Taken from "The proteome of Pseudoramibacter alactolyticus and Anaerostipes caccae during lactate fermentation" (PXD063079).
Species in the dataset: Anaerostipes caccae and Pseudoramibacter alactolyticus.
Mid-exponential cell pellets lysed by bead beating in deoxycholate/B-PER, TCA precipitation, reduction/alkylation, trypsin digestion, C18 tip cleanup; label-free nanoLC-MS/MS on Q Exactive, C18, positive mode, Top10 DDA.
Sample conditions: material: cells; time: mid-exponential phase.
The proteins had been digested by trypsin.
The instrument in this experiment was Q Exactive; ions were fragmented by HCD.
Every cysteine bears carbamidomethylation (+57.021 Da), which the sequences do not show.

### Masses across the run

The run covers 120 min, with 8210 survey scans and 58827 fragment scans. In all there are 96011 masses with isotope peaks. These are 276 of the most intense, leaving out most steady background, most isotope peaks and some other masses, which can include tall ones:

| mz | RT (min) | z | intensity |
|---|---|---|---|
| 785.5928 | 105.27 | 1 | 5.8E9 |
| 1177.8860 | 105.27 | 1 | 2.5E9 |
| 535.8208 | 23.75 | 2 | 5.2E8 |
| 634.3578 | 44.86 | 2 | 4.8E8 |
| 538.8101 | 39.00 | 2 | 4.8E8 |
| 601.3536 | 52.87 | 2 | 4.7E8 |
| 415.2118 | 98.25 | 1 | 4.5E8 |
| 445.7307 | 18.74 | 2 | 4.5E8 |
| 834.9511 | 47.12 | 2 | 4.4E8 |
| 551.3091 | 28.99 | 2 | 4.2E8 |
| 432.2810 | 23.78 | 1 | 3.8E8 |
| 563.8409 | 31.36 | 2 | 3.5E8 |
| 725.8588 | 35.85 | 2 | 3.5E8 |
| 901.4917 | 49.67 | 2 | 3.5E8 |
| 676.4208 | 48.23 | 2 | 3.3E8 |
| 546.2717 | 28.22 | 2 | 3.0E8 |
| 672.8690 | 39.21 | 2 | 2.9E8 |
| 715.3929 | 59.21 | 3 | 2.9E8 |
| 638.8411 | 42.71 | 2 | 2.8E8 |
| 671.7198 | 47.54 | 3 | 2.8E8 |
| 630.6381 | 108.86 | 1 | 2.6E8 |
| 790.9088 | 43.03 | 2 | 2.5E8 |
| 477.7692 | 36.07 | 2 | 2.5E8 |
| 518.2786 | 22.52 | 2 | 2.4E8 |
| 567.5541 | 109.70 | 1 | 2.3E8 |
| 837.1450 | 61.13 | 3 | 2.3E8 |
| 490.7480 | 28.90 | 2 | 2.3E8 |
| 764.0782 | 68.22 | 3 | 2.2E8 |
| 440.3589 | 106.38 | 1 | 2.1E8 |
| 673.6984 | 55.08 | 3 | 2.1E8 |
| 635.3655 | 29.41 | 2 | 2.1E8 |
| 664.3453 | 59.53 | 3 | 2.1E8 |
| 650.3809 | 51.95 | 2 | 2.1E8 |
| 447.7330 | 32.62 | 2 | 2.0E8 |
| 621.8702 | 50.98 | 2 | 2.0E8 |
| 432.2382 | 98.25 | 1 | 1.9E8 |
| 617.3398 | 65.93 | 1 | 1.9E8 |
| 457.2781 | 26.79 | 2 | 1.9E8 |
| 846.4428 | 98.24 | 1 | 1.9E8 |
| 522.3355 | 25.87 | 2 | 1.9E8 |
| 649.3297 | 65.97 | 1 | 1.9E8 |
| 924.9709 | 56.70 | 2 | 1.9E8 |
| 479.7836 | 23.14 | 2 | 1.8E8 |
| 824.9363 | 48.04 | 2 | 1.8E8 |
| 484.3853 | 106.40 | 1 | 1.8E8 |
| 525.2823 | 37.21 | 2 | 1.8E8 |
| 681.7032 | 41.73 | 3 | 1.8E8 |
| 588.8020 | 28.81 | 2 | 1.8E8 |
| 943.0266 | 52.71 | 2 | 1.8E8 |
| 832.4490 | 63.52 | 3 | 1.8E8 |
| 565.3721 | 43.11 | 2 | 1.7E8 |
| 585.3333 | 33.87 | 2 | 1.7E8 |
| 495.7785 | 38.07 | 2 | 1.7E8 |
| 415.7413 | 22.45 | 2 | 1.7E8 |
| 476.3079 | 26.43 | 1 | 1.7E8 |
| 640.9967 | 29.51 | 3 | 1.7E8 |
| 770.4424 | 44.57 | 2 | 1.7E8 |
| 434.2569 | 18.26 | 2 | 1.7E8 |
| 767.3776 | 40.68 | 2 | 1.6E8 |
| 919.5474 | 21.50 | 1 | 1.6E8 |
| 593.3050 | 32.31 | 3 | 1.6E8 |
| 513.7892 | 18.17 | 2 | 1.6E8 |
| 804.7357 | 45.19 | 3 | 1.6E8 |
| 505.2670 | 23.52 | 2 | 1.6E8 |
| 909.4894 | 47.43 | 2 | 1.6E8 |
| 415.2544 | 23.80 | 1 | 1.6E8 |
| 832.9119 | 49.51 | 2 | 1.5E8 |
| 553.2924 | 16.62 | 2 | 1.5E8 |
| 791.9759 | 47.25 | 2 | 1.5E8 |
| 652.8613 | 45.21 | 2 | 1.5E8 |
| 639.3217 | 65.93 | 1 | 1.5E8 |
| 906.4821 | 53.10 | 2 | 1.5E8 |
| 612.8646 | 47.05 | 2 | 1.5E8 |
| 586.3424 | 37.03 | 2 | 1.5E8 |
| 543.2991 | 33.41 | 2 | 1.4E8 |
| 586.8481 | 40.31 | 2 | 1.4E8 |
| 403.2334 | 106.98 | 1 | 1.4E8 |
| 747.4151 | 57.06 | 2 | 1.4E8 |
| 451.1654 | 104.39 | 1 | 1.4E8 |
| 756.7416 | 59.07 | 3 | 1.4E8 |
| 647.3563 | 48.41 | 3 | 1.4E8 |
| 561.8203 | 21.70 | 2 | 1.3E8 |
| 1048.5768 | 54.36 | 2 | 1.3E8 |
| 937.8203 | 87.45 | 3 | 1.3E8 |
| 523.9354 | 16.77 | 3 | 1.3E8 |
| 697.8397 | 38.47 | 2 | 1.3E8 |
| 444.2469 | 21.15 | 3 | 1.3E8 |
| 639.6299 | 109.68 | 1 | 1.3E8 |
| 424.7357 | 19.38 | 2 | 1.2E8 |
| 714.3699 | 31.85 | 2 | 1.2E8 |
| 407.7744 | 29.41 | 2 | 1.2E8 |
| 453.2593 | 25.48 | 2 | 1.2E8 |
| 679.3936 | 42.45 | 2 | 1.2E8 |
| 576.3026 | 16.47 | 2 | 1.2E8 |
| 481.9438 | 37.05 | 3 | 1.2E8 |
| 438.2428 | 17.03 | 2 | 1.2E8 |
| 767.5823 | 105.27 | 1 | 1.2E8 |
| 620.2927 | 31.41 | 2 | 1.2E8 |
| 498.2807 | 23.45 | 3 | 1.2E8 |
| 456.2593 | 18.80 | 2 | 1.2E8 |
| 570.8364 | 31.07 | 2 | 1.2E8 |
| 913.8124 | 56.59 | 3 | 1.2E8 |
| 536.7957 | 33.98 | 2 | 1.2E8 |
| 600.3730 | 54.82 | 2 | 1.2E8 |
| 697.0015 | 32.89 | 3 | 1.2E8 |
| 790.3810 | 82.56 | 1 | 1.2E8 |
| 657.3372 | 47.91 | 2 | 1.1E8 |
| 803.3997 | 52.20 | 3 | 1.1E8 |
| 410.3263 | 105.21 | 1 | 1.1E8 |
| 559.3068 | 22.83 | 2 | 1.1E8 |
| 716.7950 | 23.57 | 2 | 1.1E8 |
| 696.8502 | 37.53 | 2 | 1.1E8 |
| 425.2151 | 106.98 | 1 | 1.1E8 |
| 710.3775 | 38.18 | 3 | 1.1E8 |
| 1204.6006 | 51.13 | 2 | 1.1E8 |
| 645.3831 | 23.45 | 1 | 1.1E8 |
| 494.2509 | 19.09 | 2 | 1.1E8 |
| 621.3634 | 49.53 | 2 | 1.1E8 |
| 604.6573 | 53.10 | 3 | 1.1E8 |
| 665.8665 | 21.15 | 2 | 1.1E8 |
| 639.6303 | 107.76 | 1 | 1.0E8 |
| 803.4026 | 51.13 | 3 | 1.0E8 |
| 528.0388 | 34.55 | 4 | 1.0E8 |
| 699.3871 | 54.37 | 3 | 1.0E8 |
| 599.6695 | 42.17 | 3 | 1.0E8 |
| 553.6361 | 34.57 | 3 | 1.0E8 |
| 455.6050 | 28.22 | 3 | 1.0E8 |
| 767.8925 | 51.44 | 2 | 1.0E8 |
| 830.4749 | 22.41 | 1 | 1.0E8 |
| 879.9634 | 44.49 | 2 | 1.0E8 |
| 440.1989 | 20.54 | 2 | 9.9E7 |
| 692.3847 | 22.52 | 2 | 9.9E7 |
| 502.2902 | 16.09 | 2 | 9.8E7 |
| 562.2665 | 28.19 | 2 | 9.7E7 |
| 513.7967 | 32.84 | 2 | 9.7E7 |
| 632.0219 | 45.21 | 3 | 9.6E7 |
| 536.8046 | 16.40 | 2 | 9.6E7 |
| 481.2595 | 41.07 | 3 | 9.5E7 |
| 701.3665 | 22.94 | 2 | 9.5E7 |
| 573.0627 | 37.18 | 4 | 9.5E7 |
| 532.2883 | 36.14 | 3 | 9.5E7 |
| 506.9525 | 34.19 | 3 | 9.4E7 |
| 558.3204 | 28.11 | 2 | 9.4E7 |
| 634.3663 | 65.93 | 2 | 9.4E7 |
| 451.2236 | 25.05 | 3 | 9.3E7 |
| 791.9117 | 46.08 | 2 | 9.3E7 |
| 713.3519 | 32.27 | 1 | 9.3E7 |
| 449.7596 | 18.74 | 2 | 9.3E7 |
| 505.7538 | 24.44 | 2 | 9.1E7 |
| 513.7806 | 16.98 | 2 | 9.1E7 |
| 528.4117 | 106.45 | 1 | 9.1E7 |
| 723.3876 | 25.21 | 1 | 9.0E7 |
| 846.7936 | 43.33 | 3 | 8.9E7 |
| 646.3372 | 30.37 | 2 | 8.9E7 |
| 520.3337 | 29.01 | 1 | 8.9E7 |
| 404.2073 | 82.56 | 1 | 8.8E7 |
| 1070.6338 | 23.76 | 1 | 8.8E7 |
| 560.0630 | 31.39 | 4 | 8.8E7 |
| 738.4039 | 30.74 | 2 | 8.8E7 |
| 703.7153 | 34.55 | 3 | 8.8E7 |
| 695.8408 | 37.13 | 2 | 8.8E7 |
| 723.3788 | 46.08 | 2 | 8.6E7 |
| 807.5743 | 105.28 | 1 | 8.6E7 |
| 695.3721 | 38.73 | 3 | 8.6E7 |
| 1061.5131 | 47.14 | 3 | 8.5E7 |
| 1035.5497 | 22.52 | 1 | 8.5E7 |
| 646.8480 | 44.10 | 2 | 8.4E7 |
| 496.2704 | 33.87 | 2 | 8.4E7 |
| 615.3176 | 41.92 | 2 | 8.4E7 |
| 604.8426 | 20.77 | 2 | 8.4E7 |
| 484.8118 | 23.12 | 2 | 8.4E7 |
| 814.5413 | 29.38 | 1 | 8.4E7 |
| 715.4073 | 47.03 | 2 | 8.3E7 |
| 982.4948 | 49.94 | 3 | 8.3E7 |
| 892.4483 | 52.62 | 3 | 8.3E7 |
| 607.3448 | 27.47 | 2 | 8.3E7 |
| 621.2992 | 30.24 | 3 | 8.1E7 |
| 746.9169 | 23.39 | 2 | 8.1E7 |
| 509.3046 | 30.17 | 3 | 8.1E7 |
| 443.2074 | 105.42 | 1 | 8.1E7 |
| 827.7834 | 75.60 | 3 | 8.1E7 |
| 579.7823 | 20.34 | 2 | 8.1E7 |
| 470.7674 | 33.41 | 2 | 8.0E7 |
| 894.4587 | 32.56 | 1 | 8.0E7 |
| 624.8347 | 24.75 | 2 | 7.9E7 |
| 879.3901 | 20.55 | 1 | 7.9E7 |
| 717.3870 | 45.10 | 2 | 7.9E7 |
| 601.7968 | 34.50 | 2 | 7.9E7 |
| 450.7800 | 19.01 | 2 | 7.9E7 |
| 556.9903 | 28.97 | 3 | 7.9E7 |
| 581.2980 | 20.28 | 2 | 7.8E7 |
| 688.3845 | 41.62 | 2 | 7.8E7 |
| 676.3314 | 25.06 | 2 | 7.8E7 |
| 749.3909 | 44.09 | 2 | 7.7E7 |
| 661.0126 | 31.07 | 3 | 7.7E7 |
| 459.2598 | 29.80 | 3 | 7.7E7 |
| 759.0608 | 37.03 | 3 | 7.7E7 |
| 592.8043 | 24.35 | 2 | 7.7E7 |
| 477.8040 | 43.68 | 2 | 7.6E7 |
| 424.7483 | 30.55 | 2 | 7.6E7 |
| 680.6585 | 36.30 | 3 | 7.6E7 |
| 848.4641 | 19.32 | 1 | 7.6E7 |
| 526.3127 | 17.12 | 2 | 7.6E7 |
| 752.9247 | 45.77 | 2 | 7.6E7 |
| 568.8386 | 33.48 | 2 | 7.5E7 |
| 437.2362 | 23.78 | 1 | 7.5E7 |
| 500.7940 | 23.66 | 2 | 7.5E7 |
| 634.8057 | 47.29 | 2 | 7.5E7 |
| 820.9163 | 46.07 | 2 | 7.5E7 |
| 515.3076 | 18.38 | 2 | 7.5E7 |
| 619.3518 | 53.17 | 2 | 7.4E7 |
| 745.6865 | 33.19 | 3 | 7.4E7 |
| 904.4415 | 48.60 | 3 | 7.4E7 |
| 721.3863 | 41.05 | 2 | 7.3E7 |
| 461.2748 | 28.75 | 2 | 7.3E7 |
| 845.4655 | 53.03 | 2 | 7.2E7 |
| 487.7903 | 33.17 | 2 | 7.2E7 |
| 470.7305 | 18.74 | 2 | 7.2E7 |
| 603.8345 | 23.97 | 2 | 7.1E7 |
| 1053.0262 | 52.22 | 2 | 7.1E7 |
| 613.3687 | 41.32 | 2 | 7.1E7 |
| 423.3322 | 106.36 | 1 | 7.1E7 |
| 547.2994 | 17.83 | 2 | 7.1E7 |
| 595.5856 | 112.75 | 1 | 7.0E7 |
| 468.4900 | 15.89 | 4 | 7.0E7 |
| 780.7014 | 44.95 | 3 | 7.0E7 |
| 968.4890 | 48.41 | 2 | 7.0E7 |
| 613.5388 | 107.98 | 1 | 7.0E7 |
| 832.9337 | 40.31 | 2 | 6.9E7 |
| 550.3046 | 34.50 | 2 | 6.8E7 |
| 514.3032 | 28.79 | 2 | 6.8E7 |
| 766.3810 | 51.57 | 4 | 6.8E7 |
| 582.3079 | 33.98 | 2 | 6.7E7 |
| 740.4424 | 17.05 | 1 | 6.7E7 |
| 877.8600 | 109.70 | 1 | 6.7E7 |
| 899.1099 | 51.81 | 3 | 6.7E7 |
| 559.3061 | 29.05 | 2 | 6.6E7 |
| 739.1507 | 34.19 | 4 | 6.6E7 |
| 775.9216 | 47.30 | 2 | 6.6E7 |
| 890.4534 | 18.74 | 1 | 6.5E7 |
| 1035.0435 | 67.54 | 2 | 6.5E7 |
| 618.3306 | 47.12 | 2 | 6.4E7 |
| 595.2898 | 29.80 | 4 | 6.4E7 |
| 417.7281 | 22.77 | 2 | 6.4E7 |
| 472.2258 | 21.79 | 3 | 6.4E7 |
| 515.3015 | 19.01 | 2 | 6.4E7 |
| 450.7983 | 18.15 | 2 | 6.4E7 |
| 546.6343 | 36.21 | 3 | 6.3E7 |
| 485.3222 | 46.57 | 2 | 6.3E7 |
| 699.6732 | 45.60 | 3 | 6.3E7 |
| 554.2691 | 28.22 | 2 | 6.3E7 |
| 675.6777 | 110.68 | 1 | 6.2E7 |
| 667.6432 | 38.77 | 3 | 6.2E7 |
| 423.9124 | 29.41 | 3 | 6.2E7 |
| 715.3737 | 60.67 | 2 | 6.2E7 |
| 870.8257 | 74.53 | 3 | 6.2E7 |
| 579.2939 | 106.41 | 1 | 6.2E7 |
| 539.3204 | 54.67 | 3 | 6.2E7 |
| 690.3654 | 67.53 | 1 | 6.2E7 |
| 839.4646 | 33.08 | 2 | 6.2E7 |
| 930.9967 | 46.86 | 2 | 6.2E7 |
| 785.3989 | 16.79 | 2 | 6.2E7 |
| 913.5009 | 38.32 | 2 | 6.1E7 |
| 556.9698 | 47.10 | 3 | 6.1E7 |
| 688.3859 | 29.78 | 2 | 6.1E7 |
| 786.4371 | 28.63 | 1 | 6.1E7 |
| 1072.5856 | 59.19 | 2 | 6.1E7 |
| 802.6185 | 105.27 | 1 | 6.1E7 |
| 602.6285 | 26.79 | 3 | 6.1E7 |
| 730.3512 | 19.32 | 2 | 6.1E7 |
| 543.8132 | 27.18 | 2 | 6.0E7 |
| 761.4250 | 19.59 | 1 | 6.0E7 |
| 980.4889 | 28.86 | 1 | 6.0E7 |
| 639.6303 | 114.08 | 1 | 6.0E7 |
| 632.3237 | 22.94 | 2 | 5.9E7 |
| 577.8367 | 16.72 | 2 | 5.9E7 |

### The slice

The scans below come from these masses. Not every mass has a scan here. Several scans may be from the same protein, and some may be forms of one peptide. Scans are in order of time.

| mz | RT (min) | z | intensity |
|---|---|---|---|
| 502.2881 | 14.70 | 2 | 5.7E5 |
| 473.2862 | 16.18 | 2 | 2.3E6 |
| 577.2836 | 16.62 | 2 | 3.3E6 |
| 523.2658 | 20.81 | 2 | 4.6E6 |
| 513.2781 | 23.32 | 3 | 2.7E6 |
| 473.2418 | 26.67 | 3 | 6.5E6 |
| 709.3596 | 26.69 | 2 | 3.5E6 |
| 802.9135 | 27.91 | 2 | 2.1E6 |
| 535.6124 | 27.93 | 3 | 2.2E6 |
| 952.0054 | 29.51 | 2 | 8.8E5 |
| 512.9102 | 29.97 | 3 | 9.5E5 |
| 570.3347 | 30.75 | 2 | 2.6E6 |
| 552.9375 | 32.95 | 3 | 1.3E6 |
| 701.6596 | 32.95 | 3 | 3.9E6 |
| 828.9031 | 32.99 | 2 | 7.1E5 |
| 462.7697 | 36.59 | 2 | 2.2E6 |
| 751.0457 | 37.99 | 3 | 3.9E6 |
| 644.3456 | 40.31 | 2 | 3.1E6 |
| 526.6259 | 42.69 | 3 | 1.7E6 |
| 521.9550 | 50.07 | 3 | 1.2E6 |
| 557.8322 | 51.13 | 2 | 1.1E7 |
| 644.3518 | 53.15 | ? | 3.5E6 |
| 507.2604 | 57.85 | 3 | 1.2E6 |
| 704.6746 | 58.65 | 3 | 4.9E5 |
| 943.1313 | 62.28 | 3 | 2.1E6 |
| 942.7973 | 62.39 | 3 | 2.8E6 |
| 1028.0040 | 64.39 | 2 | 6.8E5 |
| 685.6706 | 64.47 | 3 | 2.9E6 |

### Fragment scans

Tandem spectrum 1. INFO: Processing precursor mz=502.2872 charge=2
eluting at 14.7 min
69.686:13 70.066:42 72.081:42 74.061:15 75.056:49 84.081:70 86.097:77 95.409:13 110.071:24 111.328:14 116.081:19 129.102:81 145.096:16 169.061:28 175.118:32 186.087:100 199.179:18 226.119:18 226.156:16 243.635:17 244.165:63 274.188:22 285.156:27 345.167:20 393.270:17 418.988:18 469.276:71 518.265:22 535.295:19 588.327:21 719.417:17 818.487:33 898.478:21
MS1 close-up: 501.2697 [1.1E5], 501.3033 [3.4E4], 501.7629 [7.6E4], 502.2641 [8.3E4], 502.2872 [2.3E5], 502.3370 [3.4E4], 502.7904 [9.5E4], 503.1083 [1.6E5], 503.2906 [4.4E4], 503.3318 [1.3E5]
Peak identities:
244.165	y2
469.276	y4
719.417	y6
818.487	y7
186.087	b2
285.156	b3
535.295	b5
129.102	y1-H2O
226.156	y2-H2O
169.061	b2-NH3
226.119	int. PQ
70.066	immonium P
72.081	immonium V
84.081	immonium K-NH3
86.097	immonium L/I
110.071	immonium H
Rank 1: GQVLHPQPK
Certainty: 0.99

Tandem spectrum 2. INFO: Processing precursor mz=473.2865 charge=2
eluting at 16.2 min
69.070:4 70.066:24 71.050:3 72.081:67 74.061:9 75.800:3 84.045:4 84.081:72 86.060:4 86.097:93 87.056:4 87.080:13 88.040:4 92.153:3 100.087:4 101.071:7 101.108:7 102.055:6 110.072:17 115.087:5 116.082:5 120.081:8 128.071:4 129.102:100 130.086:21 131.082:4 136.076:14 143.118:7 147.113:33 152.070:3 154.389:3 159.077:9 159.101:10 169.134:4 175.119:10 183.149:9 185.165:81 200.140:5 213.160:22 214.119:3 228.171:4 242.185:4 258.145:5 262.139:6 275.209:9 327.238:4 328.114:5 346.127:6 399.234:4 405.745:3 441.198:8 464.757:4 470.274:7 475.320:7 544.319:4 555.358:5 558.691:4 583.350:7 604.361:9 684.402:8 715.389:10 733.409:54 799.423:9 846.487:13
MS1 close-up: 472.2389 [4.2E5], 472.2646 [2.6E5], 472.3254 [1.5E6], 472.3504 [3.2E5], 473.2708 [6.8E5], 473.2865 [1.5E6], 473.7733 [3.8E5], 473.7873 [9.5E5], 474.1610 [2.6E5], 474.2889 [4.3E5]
Peak identities:
147.113	y1
275.209	y2
475.320	y4
604.361	y5
733.409	y6
846.487	y7
213.160	b2
129.102	y1-H2O
130.086	y1-NH3
715.389	y6-H2O
185.165	a2
242.185	int. LK
328.114	int. EES-H2O
346.127	int. EES
72.081	immonium V
84.045	immonium E-H2O
84.081	immonium K-NH3
86.097	immonium L/I
101.108	immonium K
102.055	immonium E
Rank 1: VIEESLKK
Certainty: 0.95

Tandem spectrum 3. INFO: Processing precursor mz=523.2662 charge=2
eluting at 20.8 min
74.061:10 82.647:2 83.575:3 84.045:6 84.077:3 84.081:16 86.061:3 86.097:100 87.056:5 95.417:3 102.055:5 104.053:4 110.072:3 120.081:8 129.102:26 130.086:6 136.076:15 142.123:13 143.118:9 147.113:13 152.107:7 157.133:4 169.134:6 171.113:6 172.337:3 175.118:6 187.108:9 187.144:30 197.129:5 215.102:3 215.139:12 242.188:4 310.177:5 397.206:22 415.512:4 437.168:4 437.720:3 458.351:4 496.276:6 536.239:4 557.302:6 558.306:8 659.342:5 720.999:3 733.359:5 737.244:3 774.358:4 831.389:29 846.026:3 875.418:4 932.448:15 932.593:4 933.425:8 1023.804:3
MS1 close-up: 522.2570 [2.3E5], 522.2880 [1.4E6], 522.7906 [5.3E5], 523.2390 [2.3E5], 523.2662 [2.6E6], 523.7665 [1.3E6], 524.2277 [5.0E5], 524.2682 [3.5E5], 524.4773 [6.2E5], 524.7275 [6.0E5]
Peak identities:
147.113	y1
310.177	y2
397.206	y3
496.276	y4
659.342	y5
774.358	y6
831.389	y7
932.448	y8
215.139	b2
129.102	y1-H2O
130.086	y1-NH3
197.129	b2-H2O
187.144	a2
187.108	int. VS
437.168	int. TGDY
74.061	immonium T
84.081	immonium K-NH3
86.097	immonium L/I
136.076	immonium Y
Rank 1: LTGDYVSYK
Certainty: 0.99

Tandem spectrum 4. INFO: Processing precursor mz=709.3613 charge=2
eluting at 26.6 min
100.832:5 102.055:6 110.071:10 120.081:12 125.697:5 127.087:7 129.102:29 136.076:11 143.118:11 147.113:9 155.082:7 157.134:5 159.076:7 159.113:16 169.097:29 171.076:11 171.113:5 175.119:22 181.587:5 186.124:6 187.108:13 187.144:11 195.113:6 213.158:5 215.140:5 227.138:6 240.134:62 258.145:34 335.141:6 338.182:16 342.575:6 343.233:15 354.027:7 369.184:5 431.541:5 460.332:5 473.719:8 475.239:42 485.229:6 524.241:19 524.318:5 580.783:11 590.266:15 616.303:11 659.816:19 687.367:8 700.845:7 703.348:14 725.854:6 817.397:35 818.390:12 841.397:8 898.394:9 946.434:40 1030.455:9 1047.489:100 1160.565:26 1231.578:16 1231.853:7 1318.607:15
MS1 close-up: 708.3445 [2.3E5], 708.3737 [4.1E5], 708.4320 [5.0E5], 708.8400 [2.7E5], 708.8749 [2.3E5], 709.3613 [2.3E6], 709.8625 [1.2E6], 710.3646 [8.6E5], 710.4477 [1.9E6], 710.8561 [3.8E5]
Peak identities:
175.119	y1
338.182	y2
475.239	y3
590.266	y4
703.348	y5
817.397	y6
946.434	y7
473.719	y7(2+)
1047.489	y8
524.241	y8(2+)
1160.565	y9
580.783	y9(2+)
616.303	y10(2+)
659.816	y11(2+)
187.108	b2
258.145	b3
1030.455	y8-NH3
169.097	b2-H2O
240.134	b3-H2O
159.113	a2
700.845	prec-NH3(2+)
159.076	int. SA
187.144	int. LT-CO
215.140	int. LT
102.055	immonium E
110.071	immonium H
136.076	immonium Y
Rank 1: VSALTENLDHYR
Certainty: 0.99

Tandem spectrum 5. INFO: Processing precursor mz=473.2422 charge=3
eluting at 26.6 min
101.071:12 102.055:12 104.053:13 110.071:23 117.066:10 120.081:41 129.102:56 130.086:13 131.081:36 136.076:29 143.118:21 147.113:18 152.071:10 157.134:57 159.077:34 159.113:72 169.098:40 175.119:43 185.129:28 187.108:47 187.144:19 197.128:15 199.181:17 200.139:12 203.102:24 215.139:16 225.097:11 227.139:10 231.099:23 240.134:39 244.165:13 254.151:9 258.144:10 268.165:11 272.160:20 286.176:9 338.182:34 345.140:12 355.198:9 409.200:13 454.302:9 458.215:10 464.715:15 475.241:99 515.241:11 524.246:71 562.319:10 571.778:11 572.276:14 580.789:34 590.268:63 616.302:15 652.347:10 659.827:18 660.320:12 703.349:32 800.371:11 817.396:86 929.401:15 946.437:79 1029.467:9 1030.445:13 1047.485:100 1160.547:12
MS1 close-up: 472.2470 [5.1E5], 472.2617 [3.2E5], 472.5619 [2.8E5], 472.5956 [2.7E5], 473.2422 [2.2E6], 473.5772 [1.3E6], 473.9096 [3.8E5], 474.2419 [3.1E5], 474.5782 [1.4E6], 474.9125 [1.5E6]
The same neutral mass as scan 4, at another charge and at about the same time. Recurring here: that scan's y5, y6, y7, y8, y8(2+), y9(2+), y10(2+) and y11(2+).
Peak identities:
175.119	y1
338.182	y2
475.241	y3
590.268	y4
703.349	y5
817.396	y6
409.200	y6(2+)
946.437	y7
1047.485	y8
524.246	y8(2+)
580.789	y9(2+)
616.302	y10(2+)
659.827	y11(2+)
187.108	b2
258.144	b3
458.215	y3-NH3
800.371	y6-NH3
464.715	y7-H2O(2+)
1029.467	y8-H2O
515.241	y8-H2O(2+)
571.778	y9-H2O(2+)
572.276	y9-NH3(2+)
169.098	b2-H2O
240.134	b3-H2O
159.113	a2
131.081	int. SA-CO
157.134	int. AL-CO
159.077	int. SA
185.129	int. AL
187.144	int. LT-CO
197.128	int. LT-H2O
203.102	int. TE-CO
215.139	int. LT
231.099	int. TE
254.151	int. SAL-H2O
268.165	int. ALT-H2O
272.160	int. SAL
286.176	int. ALT
345.140	int. TEN
102.055	immonium E
110.071	immonium H
136.076	immonium Y
Rank 1: VSALTENLDHYR
Certainty: 0.99

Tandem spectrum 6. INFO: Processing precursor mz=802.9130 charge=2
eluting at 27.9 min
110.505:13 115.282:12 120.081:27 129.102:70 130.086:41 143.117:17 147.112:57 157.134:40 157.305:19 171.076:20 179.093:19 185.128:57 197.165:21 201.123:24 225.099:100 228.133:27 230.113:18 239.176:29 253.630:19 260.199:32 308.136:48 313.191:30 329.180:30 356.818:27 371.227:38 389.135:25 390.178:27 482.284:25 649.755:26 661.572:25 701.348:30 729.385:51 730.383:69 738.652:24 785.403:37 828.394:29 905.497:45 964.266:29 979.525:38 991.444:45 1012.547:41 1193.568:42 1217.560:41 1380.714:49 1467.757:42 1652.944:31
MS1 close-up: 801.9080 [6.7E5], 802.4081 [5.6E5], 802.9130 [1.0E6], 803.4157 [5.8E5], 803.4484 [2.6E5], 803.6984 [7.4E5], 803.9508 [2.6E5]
Peak identities:
147.112	y1
260.199	y2
905.497	y7
1380.714	y11
1467.757	y12
225.099	b2
828.394	b7
1217.560	b10
129.102	y1-H2O
130.086	y1-NH3
371.227	y3-NH3
308.136	b3-H2O
329.180	int. TVQ
390.178	int. FQN
120.081	immonium F
Rank 1: HSTVQFQNFQQIK
Certainty: 0.99

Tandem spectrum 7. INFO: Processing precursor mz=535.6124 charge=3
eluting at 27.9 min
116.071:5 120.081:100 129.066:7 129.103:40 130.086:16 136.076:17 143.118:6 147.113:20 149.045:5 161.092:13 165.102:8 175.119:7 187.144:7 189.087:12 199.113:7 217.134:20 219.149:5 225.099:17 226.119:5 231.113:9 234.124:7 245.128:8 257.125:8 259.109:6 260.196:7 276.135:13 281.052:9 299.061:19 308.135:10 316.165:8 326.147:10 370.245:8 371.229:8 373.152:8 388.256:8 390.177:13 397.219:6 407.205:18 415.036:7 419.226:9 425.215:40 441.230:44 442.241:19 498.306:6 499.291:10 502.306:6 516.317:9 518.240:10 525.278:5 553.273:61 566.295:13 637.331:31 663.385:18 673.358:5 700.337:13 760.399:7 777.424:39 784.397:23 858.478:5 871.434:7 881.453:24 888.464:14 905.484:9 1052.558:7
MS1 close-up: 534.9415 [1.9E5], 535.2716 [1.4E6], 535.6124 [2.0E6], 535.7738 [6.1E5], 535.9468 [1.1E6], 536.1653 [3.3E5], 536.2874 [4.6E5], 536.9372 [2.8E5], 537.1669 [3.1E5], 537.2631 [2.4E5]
The same neutral mass as scan 6, in a different charge state and at about the same time. The peaks in common include scan 6's b2, y1, y2 and y7.
Peak identities:
147.113	y1
260.196	y2
388.256	y3
516.317	y4
663.385	y5
777.424	y6
905.484	y7
1052.558	y8
225.099	b2
326.147	b3
425.215	b4
553.273	b5
700.337	b6
129.103	y1-H2O
130.086	y1-NH3
370.245	y3-H2O
371.229	y3-NH3
498.306	y4-H2O
499.291	y4-NH3
760.399	y6-NH3
888.464	y7-NH3
308.135	b3-H2O
407.205	b4-H2O
397.219	a4
525.278	a5
161.092	int. ST-CO
189.087	int. ST
257.125	int. QQ
276.135	int. QF
390.177	int. FQN
120.081	immonium F
Rank 1: HSTVQFQNFQQIK
Certainty: 0.99

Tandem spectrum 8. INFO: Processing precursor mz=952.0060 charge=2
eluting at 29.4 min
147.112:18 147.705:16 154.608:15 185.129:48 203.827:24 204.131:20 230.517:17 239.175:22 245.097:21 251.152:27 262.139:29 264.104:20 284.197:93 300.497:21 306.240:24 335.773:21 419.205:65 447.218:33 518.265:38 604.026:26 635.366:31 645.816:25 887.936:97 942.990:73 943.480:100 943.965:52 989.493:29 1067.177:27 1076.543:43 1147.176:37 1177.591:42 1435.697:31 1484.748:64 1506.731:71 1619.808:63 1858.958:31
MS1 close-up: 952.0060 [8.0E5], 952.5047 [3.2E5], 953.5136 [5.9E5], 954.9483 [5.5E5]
Peak identities:
147.112	y1
262.139	y2
447.218	y4
518.265	y5
1076.543	y10
1177.591	y11
1435.697	y13
1506.731	y14
1619.808	y15
185.129	b2
284.197	b3
942.990	prec-H2O(2+)
943.480	prec-NH3(2+)
Rank 1: ALVLAEETSKETIANADK
Certainty: 0.99

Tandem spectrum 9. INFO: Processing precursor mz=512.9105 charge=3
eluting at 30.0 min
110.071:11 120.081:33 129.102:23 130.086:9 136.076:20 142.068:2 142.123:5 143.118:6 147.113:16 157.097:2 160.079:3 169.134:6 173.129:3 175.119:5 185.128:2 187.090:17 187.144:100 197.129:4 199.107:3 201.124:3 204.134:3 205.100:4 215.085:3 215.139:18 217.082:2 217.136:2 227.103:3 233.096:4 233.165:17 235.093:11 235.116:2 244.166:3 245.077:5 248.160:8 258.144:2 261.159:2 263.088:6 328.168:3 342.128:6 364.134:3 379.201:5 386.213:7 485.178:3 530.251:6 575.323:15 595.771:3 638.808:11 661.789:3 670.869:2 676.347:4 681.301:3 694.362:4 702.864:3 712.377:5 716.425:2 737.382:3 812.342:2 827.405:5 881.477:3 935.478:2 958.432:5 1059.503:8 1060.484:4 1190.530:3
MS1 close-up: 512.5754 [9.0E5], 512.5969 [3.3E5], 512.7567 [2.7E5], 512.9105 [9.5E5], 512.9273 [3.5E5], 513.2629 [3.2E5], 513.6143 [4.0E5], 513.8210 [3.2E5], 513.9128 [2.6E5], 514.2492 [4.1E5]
Peak identities:
147.113	y1
248.160	y2
379.201	y3
575.323	y5
712.377	y6
827.405	y7
1059.503	y9
530.251	y9(2+)
1190.530	y10
595.771	y10(2+)
215.139	b2
129.102	y1-H2O
130.086	y1-NH3
694.362	y6-H2O
197.129	b2-H2O
328.168	b3-H2O
187.144	a2
205.100	int. MT-CO
215.085	int. MT-H2O
233.096	int. MT
235.093	int. MM-CO
263.088	int. MM
364.134	int. MMT
485.178	int. TMDH
110.071	immonium H
Rank 1: TIMMTMDHPVMTK via the M+1 peak
Certainty: 0.99

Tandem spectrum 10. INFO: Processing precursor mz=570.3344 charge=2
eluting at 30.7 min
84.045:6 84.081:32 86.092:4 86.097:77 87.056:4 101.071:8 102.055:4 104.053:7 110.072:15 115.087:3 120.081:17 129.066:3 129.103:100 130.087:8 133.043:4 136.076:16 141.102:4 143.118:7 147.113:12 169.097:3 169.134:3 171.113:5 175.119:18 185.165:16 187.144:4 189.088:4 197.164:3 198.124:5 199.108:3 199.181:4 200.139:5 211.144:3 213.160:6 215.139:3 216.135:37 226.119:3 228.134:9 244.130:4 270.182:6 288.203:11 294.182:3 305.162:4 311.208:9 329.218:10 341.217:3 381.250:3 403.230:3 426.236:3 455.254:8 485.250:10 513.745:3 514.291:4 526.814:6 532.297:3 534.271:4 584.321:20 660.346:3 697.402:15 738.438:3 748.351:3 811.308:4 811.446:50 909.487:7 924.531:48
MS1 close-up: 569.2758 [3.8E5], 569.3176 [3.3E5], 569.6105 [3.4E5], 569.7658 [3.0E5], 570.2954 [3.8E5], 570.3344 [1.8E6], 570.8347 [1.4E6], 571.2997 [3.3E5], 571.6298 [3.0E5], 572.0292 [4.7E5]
Peak identities:
175.119	y1
485.250	y3
584.321	y4
697.402	y5
811.446	y6
924.531	y7
526.814	y8(2+)
216.135	b2
329.218	b3
305.162	y2-NH3
198.124	b2-H2O
199.108	b2-NH3
311.208	b3-H2O
426.236	b4-NH3
185.165	int. IV-CO
200.139	int. IN-CO
213.160	int. IV
228.134	int. IN
341.217	int. INI
84.081	immonium K-NH3
86.097	immonium L/I
87.056	immonium N
120.081	immonium F
136.076	immonium Y
Rank 1: SKINIVYFR
Certainty: 0.99

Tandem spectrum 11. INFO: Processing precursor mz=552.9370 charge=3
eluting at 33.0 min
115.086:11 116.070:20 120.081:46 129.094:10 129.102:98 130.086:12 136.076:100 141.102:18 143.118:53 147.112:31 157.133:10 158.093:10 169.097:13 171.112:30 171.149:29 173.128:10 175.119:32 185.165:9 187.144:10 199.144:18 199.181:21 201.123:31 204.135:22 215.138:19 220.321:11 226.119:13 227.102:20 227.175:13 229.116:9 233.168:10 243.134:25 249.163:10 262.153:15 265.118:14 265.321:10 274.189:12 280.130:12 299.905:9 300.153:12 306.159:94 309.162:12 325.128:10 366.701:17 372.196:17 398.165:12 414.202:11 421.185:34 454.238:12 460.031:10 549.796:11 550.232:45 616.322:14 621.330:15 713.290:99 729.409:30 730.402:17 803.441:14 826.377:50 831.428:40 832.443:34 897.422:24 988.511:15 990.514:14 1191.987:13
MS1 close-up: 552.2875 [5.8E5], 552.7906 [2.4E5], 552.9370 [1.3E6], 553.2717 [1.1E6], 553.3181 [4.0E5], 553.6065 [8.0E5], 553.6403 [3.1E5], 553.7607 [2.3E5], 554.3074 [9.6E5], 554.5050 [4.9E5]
Peak identities:
175.119	y1
306.159	y2
421.185	y3
550.232	y4
713.290	y5
826.377	y6
897.422	y7
831.428	b7
158.093	y1-NH3
136.076	immonium Y
Rank 1: LKEEYPALYEDMR
Certainty: 0.98

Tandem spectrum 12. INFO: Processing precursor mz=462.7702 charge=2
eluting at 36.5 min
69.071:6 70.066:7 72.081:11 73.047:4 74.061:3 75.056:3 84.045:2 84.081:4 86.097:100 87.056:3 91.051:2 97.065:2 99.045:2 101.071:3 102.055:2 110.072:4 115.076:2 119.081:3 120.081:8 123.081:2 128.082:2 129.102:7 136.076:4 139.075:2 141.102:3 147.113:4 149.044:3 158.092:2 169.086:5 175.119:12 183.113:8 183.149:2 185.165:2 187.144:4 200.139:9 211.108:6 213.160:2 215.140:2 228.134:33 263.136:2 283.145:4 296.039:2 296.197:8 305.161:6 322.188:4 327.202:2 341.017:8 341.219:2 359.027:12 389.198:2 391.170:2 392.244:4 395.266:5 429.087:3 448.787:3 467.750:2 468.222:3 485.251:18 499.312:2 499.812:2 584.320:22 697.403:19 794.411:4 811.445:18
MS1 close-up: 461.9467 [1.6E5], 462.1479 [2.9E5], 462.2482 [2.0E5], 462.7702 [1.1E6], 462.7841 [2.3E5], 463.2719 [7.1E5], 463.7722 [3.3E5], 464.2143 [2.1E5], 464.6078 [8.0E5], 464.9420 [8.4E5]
Relative to scan 10, the neutral mass is about 215.13 Da lighter. Shared peaks include that scan's y1, y3, y4, y5 and y6.
Peak identities:
175.119	y1
322.188	y2
485.251	y3
584.320	y4
697.403	y5
811.445	y6
228.134	b2
341.219	b3
158.092	y1-NH3
305.161	y2-NH3
468.222	y3-NH3
211.108	b2-NH3
200.139	a2
185.165	int. IV-CO
213.160	int. IV
327.202	int. NIV
72.081	immonium V
86.097	immonium L/I
87.056	immonium N
120.081	immonium F
136.076	immonium Y
Rank 1: INIVYFR
Certainty: 0.99

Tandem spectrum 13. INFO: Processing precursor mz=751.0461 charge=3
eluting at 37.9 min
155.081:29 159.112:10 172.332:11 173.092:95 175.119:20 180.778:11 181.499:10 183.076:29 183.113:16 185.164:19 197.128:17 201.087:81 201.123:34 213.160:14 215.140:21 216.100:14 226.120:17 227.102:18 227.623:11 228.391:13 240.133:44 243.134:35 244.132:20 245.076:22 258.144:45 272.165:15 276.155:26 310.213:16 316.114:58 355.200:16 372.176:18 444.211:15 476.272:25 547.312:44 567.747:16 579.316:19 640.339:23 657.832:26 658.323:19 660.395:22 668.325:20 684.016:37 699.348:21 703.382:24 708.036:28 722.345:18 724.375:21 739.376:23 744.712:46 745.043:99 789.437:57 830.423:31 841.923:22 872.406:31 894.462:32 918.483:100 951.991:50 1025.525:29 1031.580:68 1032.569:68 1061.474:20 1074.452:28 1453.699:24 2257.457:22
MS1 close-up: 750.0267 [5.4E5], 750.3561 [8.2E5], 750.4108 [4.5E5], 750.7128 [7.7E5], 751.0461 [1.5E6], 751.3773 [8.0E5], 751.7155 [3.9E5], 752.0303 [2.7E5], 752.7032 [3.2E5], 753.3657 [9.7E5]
Peak identities:
276.155	y2
476.272	y4
547.312	y5
660.395	y6
789.437	y7
918.483	y8
1031.580	y9
830.423	y14(2+)
894.462	y15(2+)
951.991	y16(2+)
1025.525	y17(2+)
684.016	y17(3+)
201.087	b2
258.144	y2-H2O
183.076	b2-H2O
1074.452	b9-NH3
657.832	b11-H2O(2+)
658.323	b11-NH3(2+)
722.345	b12-H2O(2+)
173.092	a2
744.712	prec-H2O(3+)
745.043	prec-NH3(3+)
183.113	int. SL-H2O
201.123	int. SL
215.140	int. LE-CO
243.134	int. LE
244.132	int. DK
372.176	int. LEE
Rank 1: EAFDKENQEKLEEIASLEK via the M+1 peak
Certainty: 0.99

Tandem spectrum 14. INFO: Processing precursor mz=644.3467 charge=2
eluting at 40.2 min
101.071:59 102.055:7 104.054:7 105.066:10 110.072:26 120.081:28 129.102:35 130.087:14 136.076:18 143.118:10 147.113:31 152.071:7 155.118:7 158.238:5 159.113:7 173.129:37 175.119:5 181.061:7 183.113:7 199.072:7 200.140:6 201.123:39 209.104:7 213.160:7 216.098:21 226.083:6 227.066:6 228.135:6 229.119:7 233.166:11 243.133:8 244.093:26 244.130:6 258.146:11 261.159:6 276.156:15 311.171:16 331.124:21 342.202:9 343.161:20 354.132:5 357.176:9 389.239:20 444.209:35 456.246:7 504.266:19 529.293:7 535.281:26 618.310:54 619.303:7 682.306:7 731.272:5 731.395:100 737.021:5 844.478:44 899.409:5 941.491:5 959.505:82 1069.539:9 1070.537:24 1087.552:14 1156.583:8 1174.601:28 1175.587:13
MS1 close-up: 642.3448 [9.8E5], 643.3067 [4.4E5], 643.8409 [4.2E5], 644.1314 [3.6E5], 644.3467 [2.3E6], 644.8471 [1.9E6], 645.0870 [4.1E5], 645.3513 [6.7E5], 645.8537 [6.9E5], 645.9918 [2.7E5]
Peak identities:
147.113	y1
276.156	y2
389.239	y3
504.266	y4
618.310	y5
731.395	y6
844.478	y7
959.505	y8
1174.601	y10
201.123	b2
444.209	b4
129.102	y1-H2O
130.087	y1-NH3
258.146	y2-H2O
941.491	y8-H2O
1070.537	y9-NH3
535.281	y9-H2O(2+)
1156.583	y10-H2O
183.113	b2-H2O
311.171	b3-H2O
173.129	a2
200.140	int. LN-CO
216.098	int. SQ
228.135	int. LN
229.119	int. DI
243.133	int. LE
244.093	int. QD
331.124	int. SQD
342.202	int. DIL
343.161	int. LND
357.176	int. QDI
456.246	int. DILN
101.071	immonium Q
102.055	immonium E
Rank 1: LSQDILNDLEK
Certainty: 0.99

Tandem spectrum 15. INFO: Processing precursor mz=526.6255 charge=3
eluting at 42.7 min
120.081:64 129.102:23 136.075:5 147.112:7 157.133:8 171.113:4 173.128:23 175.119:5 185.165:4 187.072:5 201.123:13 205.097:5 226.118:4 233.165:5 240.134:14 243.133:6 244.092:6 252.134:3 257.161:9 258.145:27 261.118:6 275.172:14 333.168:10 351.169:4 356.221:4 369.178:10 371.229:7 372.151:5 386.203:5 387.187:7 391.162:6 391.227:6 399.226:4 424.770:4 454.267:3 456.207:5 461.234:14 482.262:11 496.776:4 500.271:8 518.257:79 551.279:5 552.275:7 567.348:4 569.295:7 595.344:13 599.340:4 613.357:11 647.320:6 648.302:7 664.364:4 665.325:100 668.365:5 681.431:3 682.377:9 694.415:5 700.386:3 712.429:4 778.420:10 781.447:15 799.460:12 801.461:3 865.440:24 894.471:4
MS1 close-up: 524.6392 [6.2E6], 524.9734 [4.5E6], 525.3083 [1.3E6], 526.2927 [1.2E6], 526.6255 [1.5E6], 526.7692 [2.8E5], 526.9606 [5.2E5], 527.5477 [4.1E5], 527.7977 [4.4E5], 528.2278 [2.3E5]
Peak identities:
147.112	y1
275.172	y2
461.234	y4
518.257	y5
665.325	y6
333.168	y6(2+)
865.440	y8
258.145	b2
387.187	b3
500.271	b4
613.357	b5
712.429	b6
799.460	b7
129.102	y1-H2O
257.161	y2-H2O
386.203	y3-H2O
647.320	y6-H2O
648.302	y6-NH3
240.134	b2-H2O
369.178	b3-H2O
482.262	b4-H2O
595.344	b5-H2O
694.415	b6-H2O
781.447	b7-H2O
391.227	b7-H2O(2+)
173.128	int. SI-CO
187.072	int. GE
201.123	int. SI
205.097	int. FG
243.133	int. EI
244.092	int. GGE
356.221	int. EIL
371.229	int. KEI
372.151	int. GGEQ
391.162	int. FGGE
120.081	immonium F
Rank 1: EKEILVSIFGGEQK via the M+1 peak
Certainty: 0.99

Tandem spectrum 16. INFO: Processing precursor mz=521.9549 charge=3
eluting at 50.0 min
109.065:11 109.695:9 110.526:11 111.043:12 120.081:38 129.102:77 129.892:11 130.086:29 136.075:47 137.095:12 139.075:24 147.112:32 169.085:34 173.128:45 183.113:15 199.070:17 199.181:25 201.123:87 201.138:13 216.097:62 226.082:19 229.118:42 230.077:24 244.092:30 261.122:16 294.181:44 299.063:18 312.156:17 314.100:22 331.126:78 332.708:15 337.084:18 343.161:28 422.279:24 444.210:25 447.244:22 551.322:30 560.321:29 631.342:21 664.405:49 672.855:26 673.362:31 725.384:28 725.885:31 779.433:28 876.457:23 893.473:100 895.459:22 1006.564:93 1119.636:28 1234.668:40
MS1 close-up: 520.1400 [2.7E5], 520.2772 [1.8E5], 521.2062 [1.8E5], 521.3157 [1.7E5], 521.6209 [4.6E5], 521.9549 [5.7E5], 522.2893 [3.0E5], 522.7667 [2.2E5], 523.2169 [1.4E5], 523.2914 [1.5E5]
Peak identities:
147.112	y1
294.181	y2
422.279	y3
551.322	y4
664.405	y5
332.708	y5(2+)
779.433	y6
893.473	y7
447.244	y7(2+)
1006.564	y8
1119.636	y9
560.321	y9(2+)
1234.668	y10
725.384	y12(2+)
201.123	b2
444.210	b4
129.102	y1-H2O
130.086	y1-NH3
876.457	y7-NH3
672.855	y11-H2O(2+)
673.362	y11-NH3(2+)
183.113	b2-H2O
312.156	b3-NH3
173.128	a2
216.097	int. SQ
229.118	int. DI
230.077	int. ND
244.092	int. QD
331.126	int. SQD
343.161	int. LND
120.081	immonium F
725.885	y12(2+)+i
Rank 1: LSQDILNDLEKFK via the M+1 peak
Certainty: 0.99

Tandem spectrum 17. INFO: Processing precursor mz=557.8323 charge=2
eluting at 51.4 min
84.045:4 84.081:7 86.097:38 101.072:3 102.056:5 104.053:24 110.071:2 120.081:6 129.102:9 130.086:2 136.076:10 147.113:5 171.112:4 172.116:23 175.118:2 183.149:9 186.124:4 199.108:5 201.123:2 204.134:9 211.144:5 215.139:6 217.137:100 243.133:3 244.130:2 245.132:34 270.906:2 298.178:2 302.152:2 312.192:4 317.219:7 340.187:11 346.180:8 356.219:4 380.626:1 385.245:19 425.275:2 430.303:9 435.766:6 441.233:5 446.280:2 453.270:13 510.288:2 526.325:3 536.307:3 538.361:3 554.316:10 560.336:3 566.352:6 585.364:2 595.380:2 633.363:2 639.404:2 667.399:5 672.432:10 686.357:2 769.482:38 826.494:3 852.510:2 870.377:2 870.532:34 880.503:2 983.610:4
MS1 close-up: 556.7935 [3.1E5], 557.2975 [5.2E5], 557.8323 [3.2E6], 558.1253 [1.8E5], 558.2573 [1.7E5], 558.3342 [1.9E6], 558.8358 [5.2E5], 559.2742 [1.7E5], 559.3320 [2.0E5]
Peak identities:
147.113	y1
204.134	y2
317.219	y3
430.303	y4
672.432	y6
769.482	y7
385.245	y7(2+)
870.532	y8
435.766	y8(2+)
983.610	y9
245.132	b2
346.180	b3
129.102	y1-H2O
130.086	y1-NH3
186.124	y2-H2O
217.137	a2
171.112	int. LG
183.149	int. PI-CO
199.108	int. TP
211.144	int. PI
215.139	int. IT
243.133	int. IE
312.192	int. ITP
340.187	int. PIE
356.219	int. IEL
425.275	int. ITPI
441.233	int. TPIE
453.270	int. PIEL
566.352	int. PIELL
84.045	immonium E-H2O
84.081	immonium K-NH3
86.097	immonium L/I
102.056	immonium E
104.053	immonium M
Rank 1: MITPIELLGK
Certainty: 0.99

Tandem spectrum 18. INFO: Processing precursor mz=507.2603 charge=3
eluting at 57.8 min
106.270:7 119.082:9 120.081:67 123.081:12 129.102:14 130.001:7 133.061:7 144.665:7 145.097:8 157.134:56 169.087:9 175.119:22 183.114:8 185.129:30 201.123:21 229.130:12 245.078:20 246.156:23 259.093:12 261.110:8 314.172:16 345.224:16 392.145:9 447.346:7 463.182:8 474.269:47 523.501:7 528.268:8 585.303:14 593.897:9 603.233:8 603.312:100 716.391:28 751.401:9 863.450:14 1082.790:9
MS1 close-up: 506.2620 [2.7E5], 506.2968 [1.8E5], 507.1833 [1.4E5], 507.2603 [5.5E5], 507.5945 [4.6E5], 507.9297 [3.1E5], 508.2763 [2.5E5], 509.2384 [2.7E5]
Peak identities:
175.119	y1
246.156	y2
345.224	y3
474.269	y4
603.312	y5
716.391	y6
185.129	b2
314.172	b3
528.268	b5
229.130	y2-NH3
585.303	y5-H2O
157.134	a2
245.078	int. DE
259.093	int. EE
392.145	int. DEF
120.081	immonium F
Rank 1: AIEVDEFLEEVAR
Certainty: 0.99

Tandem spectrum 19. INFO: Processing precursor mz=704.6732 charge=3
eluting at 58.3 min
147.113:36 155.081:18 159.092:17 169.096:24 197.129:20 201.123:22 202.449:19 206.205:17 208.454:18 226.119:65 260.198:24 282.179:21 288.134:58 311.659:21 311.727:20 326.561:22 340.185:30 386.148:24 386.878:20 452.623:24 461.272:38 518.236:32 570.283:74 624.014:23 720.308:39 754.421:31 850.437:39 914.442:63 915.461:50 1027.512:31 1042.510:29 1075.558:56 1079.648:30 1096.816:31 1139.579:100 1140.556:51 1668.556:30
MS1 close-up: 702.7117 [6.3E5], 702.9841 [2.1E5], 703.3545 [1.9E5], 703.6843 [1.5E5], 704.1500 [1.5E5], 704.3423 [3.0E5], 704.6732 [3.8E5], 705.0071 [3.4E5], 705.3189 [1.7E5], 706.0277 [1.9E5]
Peak identities:
147.113	y1
260.198	y2
754.421	y6
914.442	y7
1042.510	y8
1139.579	y9
570.283	y9(2+)
288.134	b2
1075.558	y9-CH4SO
518.236	b4-H2O
386.148	int. PQC
159.092	immonium W
Rank 1: TWTFSYSVPQCSFLM[Oxidation]IK via the M+1 peak
Certainty: 0.90

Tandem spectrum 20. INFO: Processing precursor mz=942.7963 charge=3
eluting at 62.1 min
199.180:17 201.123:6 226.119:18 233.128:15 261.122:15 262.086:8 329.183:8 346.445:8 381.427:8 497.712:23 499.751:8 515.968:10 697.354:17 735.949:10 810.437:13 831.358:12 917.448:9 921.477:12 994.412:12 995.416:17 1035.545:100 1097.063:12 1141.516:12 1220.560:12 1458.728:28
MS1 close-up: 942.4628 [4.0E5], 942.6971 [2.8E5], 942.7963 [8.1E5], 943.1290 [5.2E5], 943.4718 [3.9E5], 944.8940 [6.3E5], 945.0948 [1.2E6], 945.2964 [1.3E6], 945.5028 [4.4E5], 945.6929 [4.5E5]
Peak identities:
697.354	y6
810.437	y7
1035.545	y9
1458.728	y12
1220.560	b10
921.477	y8-NH3
199.180	a2
201.123	int. IS
226.119	int. PQ
233.128	int. PY-CO
261.122	int. PY
262.086	int. NM[Oxidation]
329.183	int. QIS
Rank 1: LIPASQWYNM[Oxidation]FPYYPQISQSFTK via the M+1 peak
Certainty: 0.40
Also possible: LIPASQW[Oxidation]YNMFPYYPQISQSFTK via the M+1 peak (0.10); LIP[Oxidation]ASQWYNMFPYYPQISQSFTK via the M+1 peak (0.05)
The fragments leave the site open.

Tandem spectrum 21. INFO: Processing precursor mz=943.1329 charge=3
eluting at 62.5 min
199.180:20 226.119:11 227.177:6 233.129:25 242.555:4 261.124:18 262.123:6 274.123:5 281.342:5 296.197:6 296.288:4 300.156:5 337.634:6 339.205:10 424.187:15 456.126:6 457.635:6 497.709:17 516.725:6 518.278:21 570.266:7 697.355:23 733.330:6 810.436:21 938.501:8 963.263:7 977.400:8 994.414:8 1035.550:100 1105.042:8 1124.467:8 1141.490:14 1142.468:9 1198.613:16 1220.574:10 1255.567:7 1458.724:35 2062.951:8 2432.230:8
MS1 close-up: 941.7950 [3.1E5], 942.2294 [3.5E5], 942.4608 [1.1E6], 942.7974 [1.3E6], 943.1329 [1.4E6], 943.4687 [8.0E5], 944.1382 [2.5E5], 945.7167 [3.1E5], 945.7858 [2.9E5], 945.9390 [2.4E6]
Peak identities:
697.355	y6
810.436	y7
938.501	y8
1035.550	y9
518.278	y9(2+)
1198.613	y10
1458.724	y12
227.177	b2
1220.574	b10
199.180	a2
226.119	int. PQ
233.129	int. PY-CO
261.124	int. PY
339.205	int. PQI
424.187	int. PYY
570.266	int. PASQW
733.330	int. PASQWY
Rank 1: LIPASQWYNM[Oxidation]FPYYPQISQSFTK via the M+2 peak
Certainty: 0.65
Also possible: LIPASQW[Oxidation]YNMFPYYPQISQSFTK via the M+2 peak (0.15); LIP[Oxidation]ASQWYNMFPYYPQISQSFTK via the M+2 peak (0.05)
The fragments leave the site open.

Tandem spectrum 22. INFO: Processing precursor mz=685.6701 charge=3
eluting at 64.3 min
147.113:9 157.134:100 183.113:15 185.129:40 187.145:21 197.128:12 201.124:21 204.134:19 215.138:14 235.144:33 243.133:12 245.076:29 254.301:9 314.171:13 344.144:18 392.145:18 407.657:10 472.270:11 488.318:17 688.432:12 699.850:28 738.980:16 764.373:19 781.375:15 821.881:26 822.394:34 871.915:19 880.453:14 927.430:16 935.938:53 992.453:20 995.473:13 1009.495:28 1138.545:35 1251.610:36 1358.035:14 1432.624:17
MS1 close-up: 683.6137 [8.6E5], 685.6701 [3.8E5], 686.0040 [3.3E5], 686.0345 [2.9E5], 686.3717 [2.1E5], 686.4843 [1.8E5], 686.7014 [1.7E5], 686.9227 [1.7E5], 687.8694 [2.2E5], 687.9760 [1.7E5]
Compared with scan 18, this peptide measures about 535.23 Da heavier. Recurring here: that scan's b2 and b3. Moved by the same mass: scan 18's y2 to 781.375 (y6 here), y3 to 880.453 (y7 here), y4 to 1009.495 (y8 here), y5 to 1138.545 (y9 here), y6 to 1251.610 (y10 here).
Peak identities:
147.113	y1
781.375	y6
880.453	y7
1009.495	y8
1138.545	y9
1251.610	y10
699.850	y11(2+)
764.373	y12(2+)
821.881	y13(2+)
935.938	y15(2+)
185.129	b2
314.171	b3
927.430	y15-NH3(2+)
157.134	a2
215.138	int. IE-CO
243.133	int. IE
245.076	int. DE
344.144	int. EVD
392.145	int. DEF
Rank 1: AIEVDEFLEEVARDYEK
Certainty: 0.99

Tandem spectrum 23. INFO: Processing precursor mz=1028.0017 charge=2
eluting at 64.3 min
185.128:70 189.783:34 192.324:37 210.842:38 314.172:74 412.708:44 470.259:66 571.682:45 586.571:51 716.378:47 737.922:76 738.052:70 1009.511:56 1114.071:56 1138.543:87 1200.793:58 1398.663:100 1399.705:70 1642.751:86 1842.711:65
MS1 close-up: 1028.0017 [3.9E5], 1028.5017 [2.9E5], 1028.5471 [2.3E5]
Same neutral mass as scan 22, at another charge and at about the same time. Recurring here: scan 22's b2, b3, y8 and y9.
Peak identities:
1009.511	y8
1138.543	y9
1398.663	y11
1642.751	y13
185.128	b2
314.172	b3
Rank 1: AIEVDEFLEEVARDYEK
Certainty: 0.90

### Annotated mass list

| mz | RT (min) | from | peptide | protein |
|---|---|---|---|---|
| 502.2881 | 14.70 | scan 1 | GQVLHPQPK | Intein C-terminal splicing region (B0MHC4) |
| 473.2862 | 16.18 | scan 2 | VIEESLKK | DivIVA domain protein (B0M9T0) |
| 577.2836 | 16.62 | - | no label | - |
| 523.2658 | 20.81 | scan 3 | LTGDYVSYK | DivIVA domain protein (B0M9T0) |
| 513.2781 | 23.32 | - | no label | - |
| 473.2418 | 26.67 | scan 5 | VSALTENLDHYR | DivIVA domain protein (B0M9T0) |
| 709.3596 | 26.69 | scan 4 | VSALTENLDHYR | DivIVA domain protein (B0M9T0) |
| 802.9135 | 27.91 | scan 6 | HSTVQFQNFQQIK | Intein C-terminal splicing region (B0MHC4) |
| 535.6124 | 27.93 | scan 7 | HSTVQFQNFQQIK | Intein C-terminal splicing region (B0MHC4) |
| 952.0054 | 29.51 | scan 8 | ALVLAEETSKETIANADK | DivIVA domain protein (B0M9T0) |
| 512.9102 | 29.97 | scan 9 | TIMMTMDHPVMTK via the M+1 peak | Intein C-terminal splicing region (B0MHC4) |
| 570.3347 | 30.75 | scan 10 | SKINIVYFR | Intein C-terminal splicing region (B0MHC4) |
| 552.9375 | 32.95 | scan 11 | LKEEYPALYEDMR | Intein C-terminal splicing region (B0MHC4) |
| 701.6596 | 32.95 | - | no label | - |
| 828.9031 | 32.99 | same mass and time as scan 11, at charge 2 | LKEEYPALYEDMR | Intein C-terminal splicing region (B0MHC4) |
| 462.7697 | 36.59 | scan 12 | INIVYFR | Intein C-terminal splicing region (B0MHC4) |
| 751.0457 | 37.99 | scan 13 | EAFDKENQEKLEEIASLEK via the M+1 peak | DivIVA domain protein (B0M9T0) |
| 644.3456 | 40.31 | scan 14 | LSQDILNDLEK | Intein C-terminal splicing region (B0MHC4) |
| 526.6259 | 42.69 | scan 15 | EKEILVSIFGGEQK via the M+1 peak | Intein C-terminal splicing region (B0MHC4) |
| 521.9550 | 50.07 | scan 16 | LSQDILNDLEKFK via the M+1 peak | Intein C-terminal splicing region (B0MHC4) |
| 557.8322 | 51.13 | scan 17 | MITPIELLGK | DivIVA domain protein (B0M9T0) |
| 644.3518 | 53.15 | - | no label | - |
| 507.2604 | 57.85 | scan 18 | AIEVDEFLEEVAR | DivIVA domain protein (B0M9T0) |
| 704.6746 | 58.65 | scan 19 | TWTFSYSVPQCSFLM[Oxidation]IK via the M+1 peak | Intein C-terminal splicing region (B0MHC4) |
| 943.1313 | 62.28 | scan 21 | LIPASQWYNM[Oxidation]FPYYPQISQSFTK via the M+2 peak (site uncertain) | Intein C-terminal splicing region (B0MHC4) |
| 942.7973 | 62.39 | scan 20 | LIPASQWYNM[Oxidation]FPYYPQISQSFTK via the M+1 peak (only a guess) | Intein C-terminal splicing region (B0MHC4), if the peptide is right |
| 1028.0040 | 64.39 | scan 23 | AIEVDEFLEEVARDYEK | DivIVA domain protein (B0M9T0) |
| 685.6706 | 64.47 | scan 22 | AIEVDEFLEEVARDYEK | DivIVA domain protein (B0M9T0) |

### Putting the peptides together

- Scans 1, 6, 7, 9, 10, 11, 12, 14, 15, 16, 19 and 21: 11 peptides of Intein C-terminal splicing region (ANACAC_02886, B0MHC4, Anaerostipes caccae). These scans cover residues 13-39, 109-125, 176-184, 188-196, 252-287, 414-426 and 497-509 of its 512 residues. Scan 20 may belong here too.
- Scans 2, 3, 4, 5, 8, 13, 17, 18, 22 and 23: 8 peptides of DivIVA domain protein (ANACAC_00303, B0M9T0, Anaerostipes caccae). These scans cover residues 3-12, 22-38, 50-87, 120-138 and 143-151 of its 197 residues.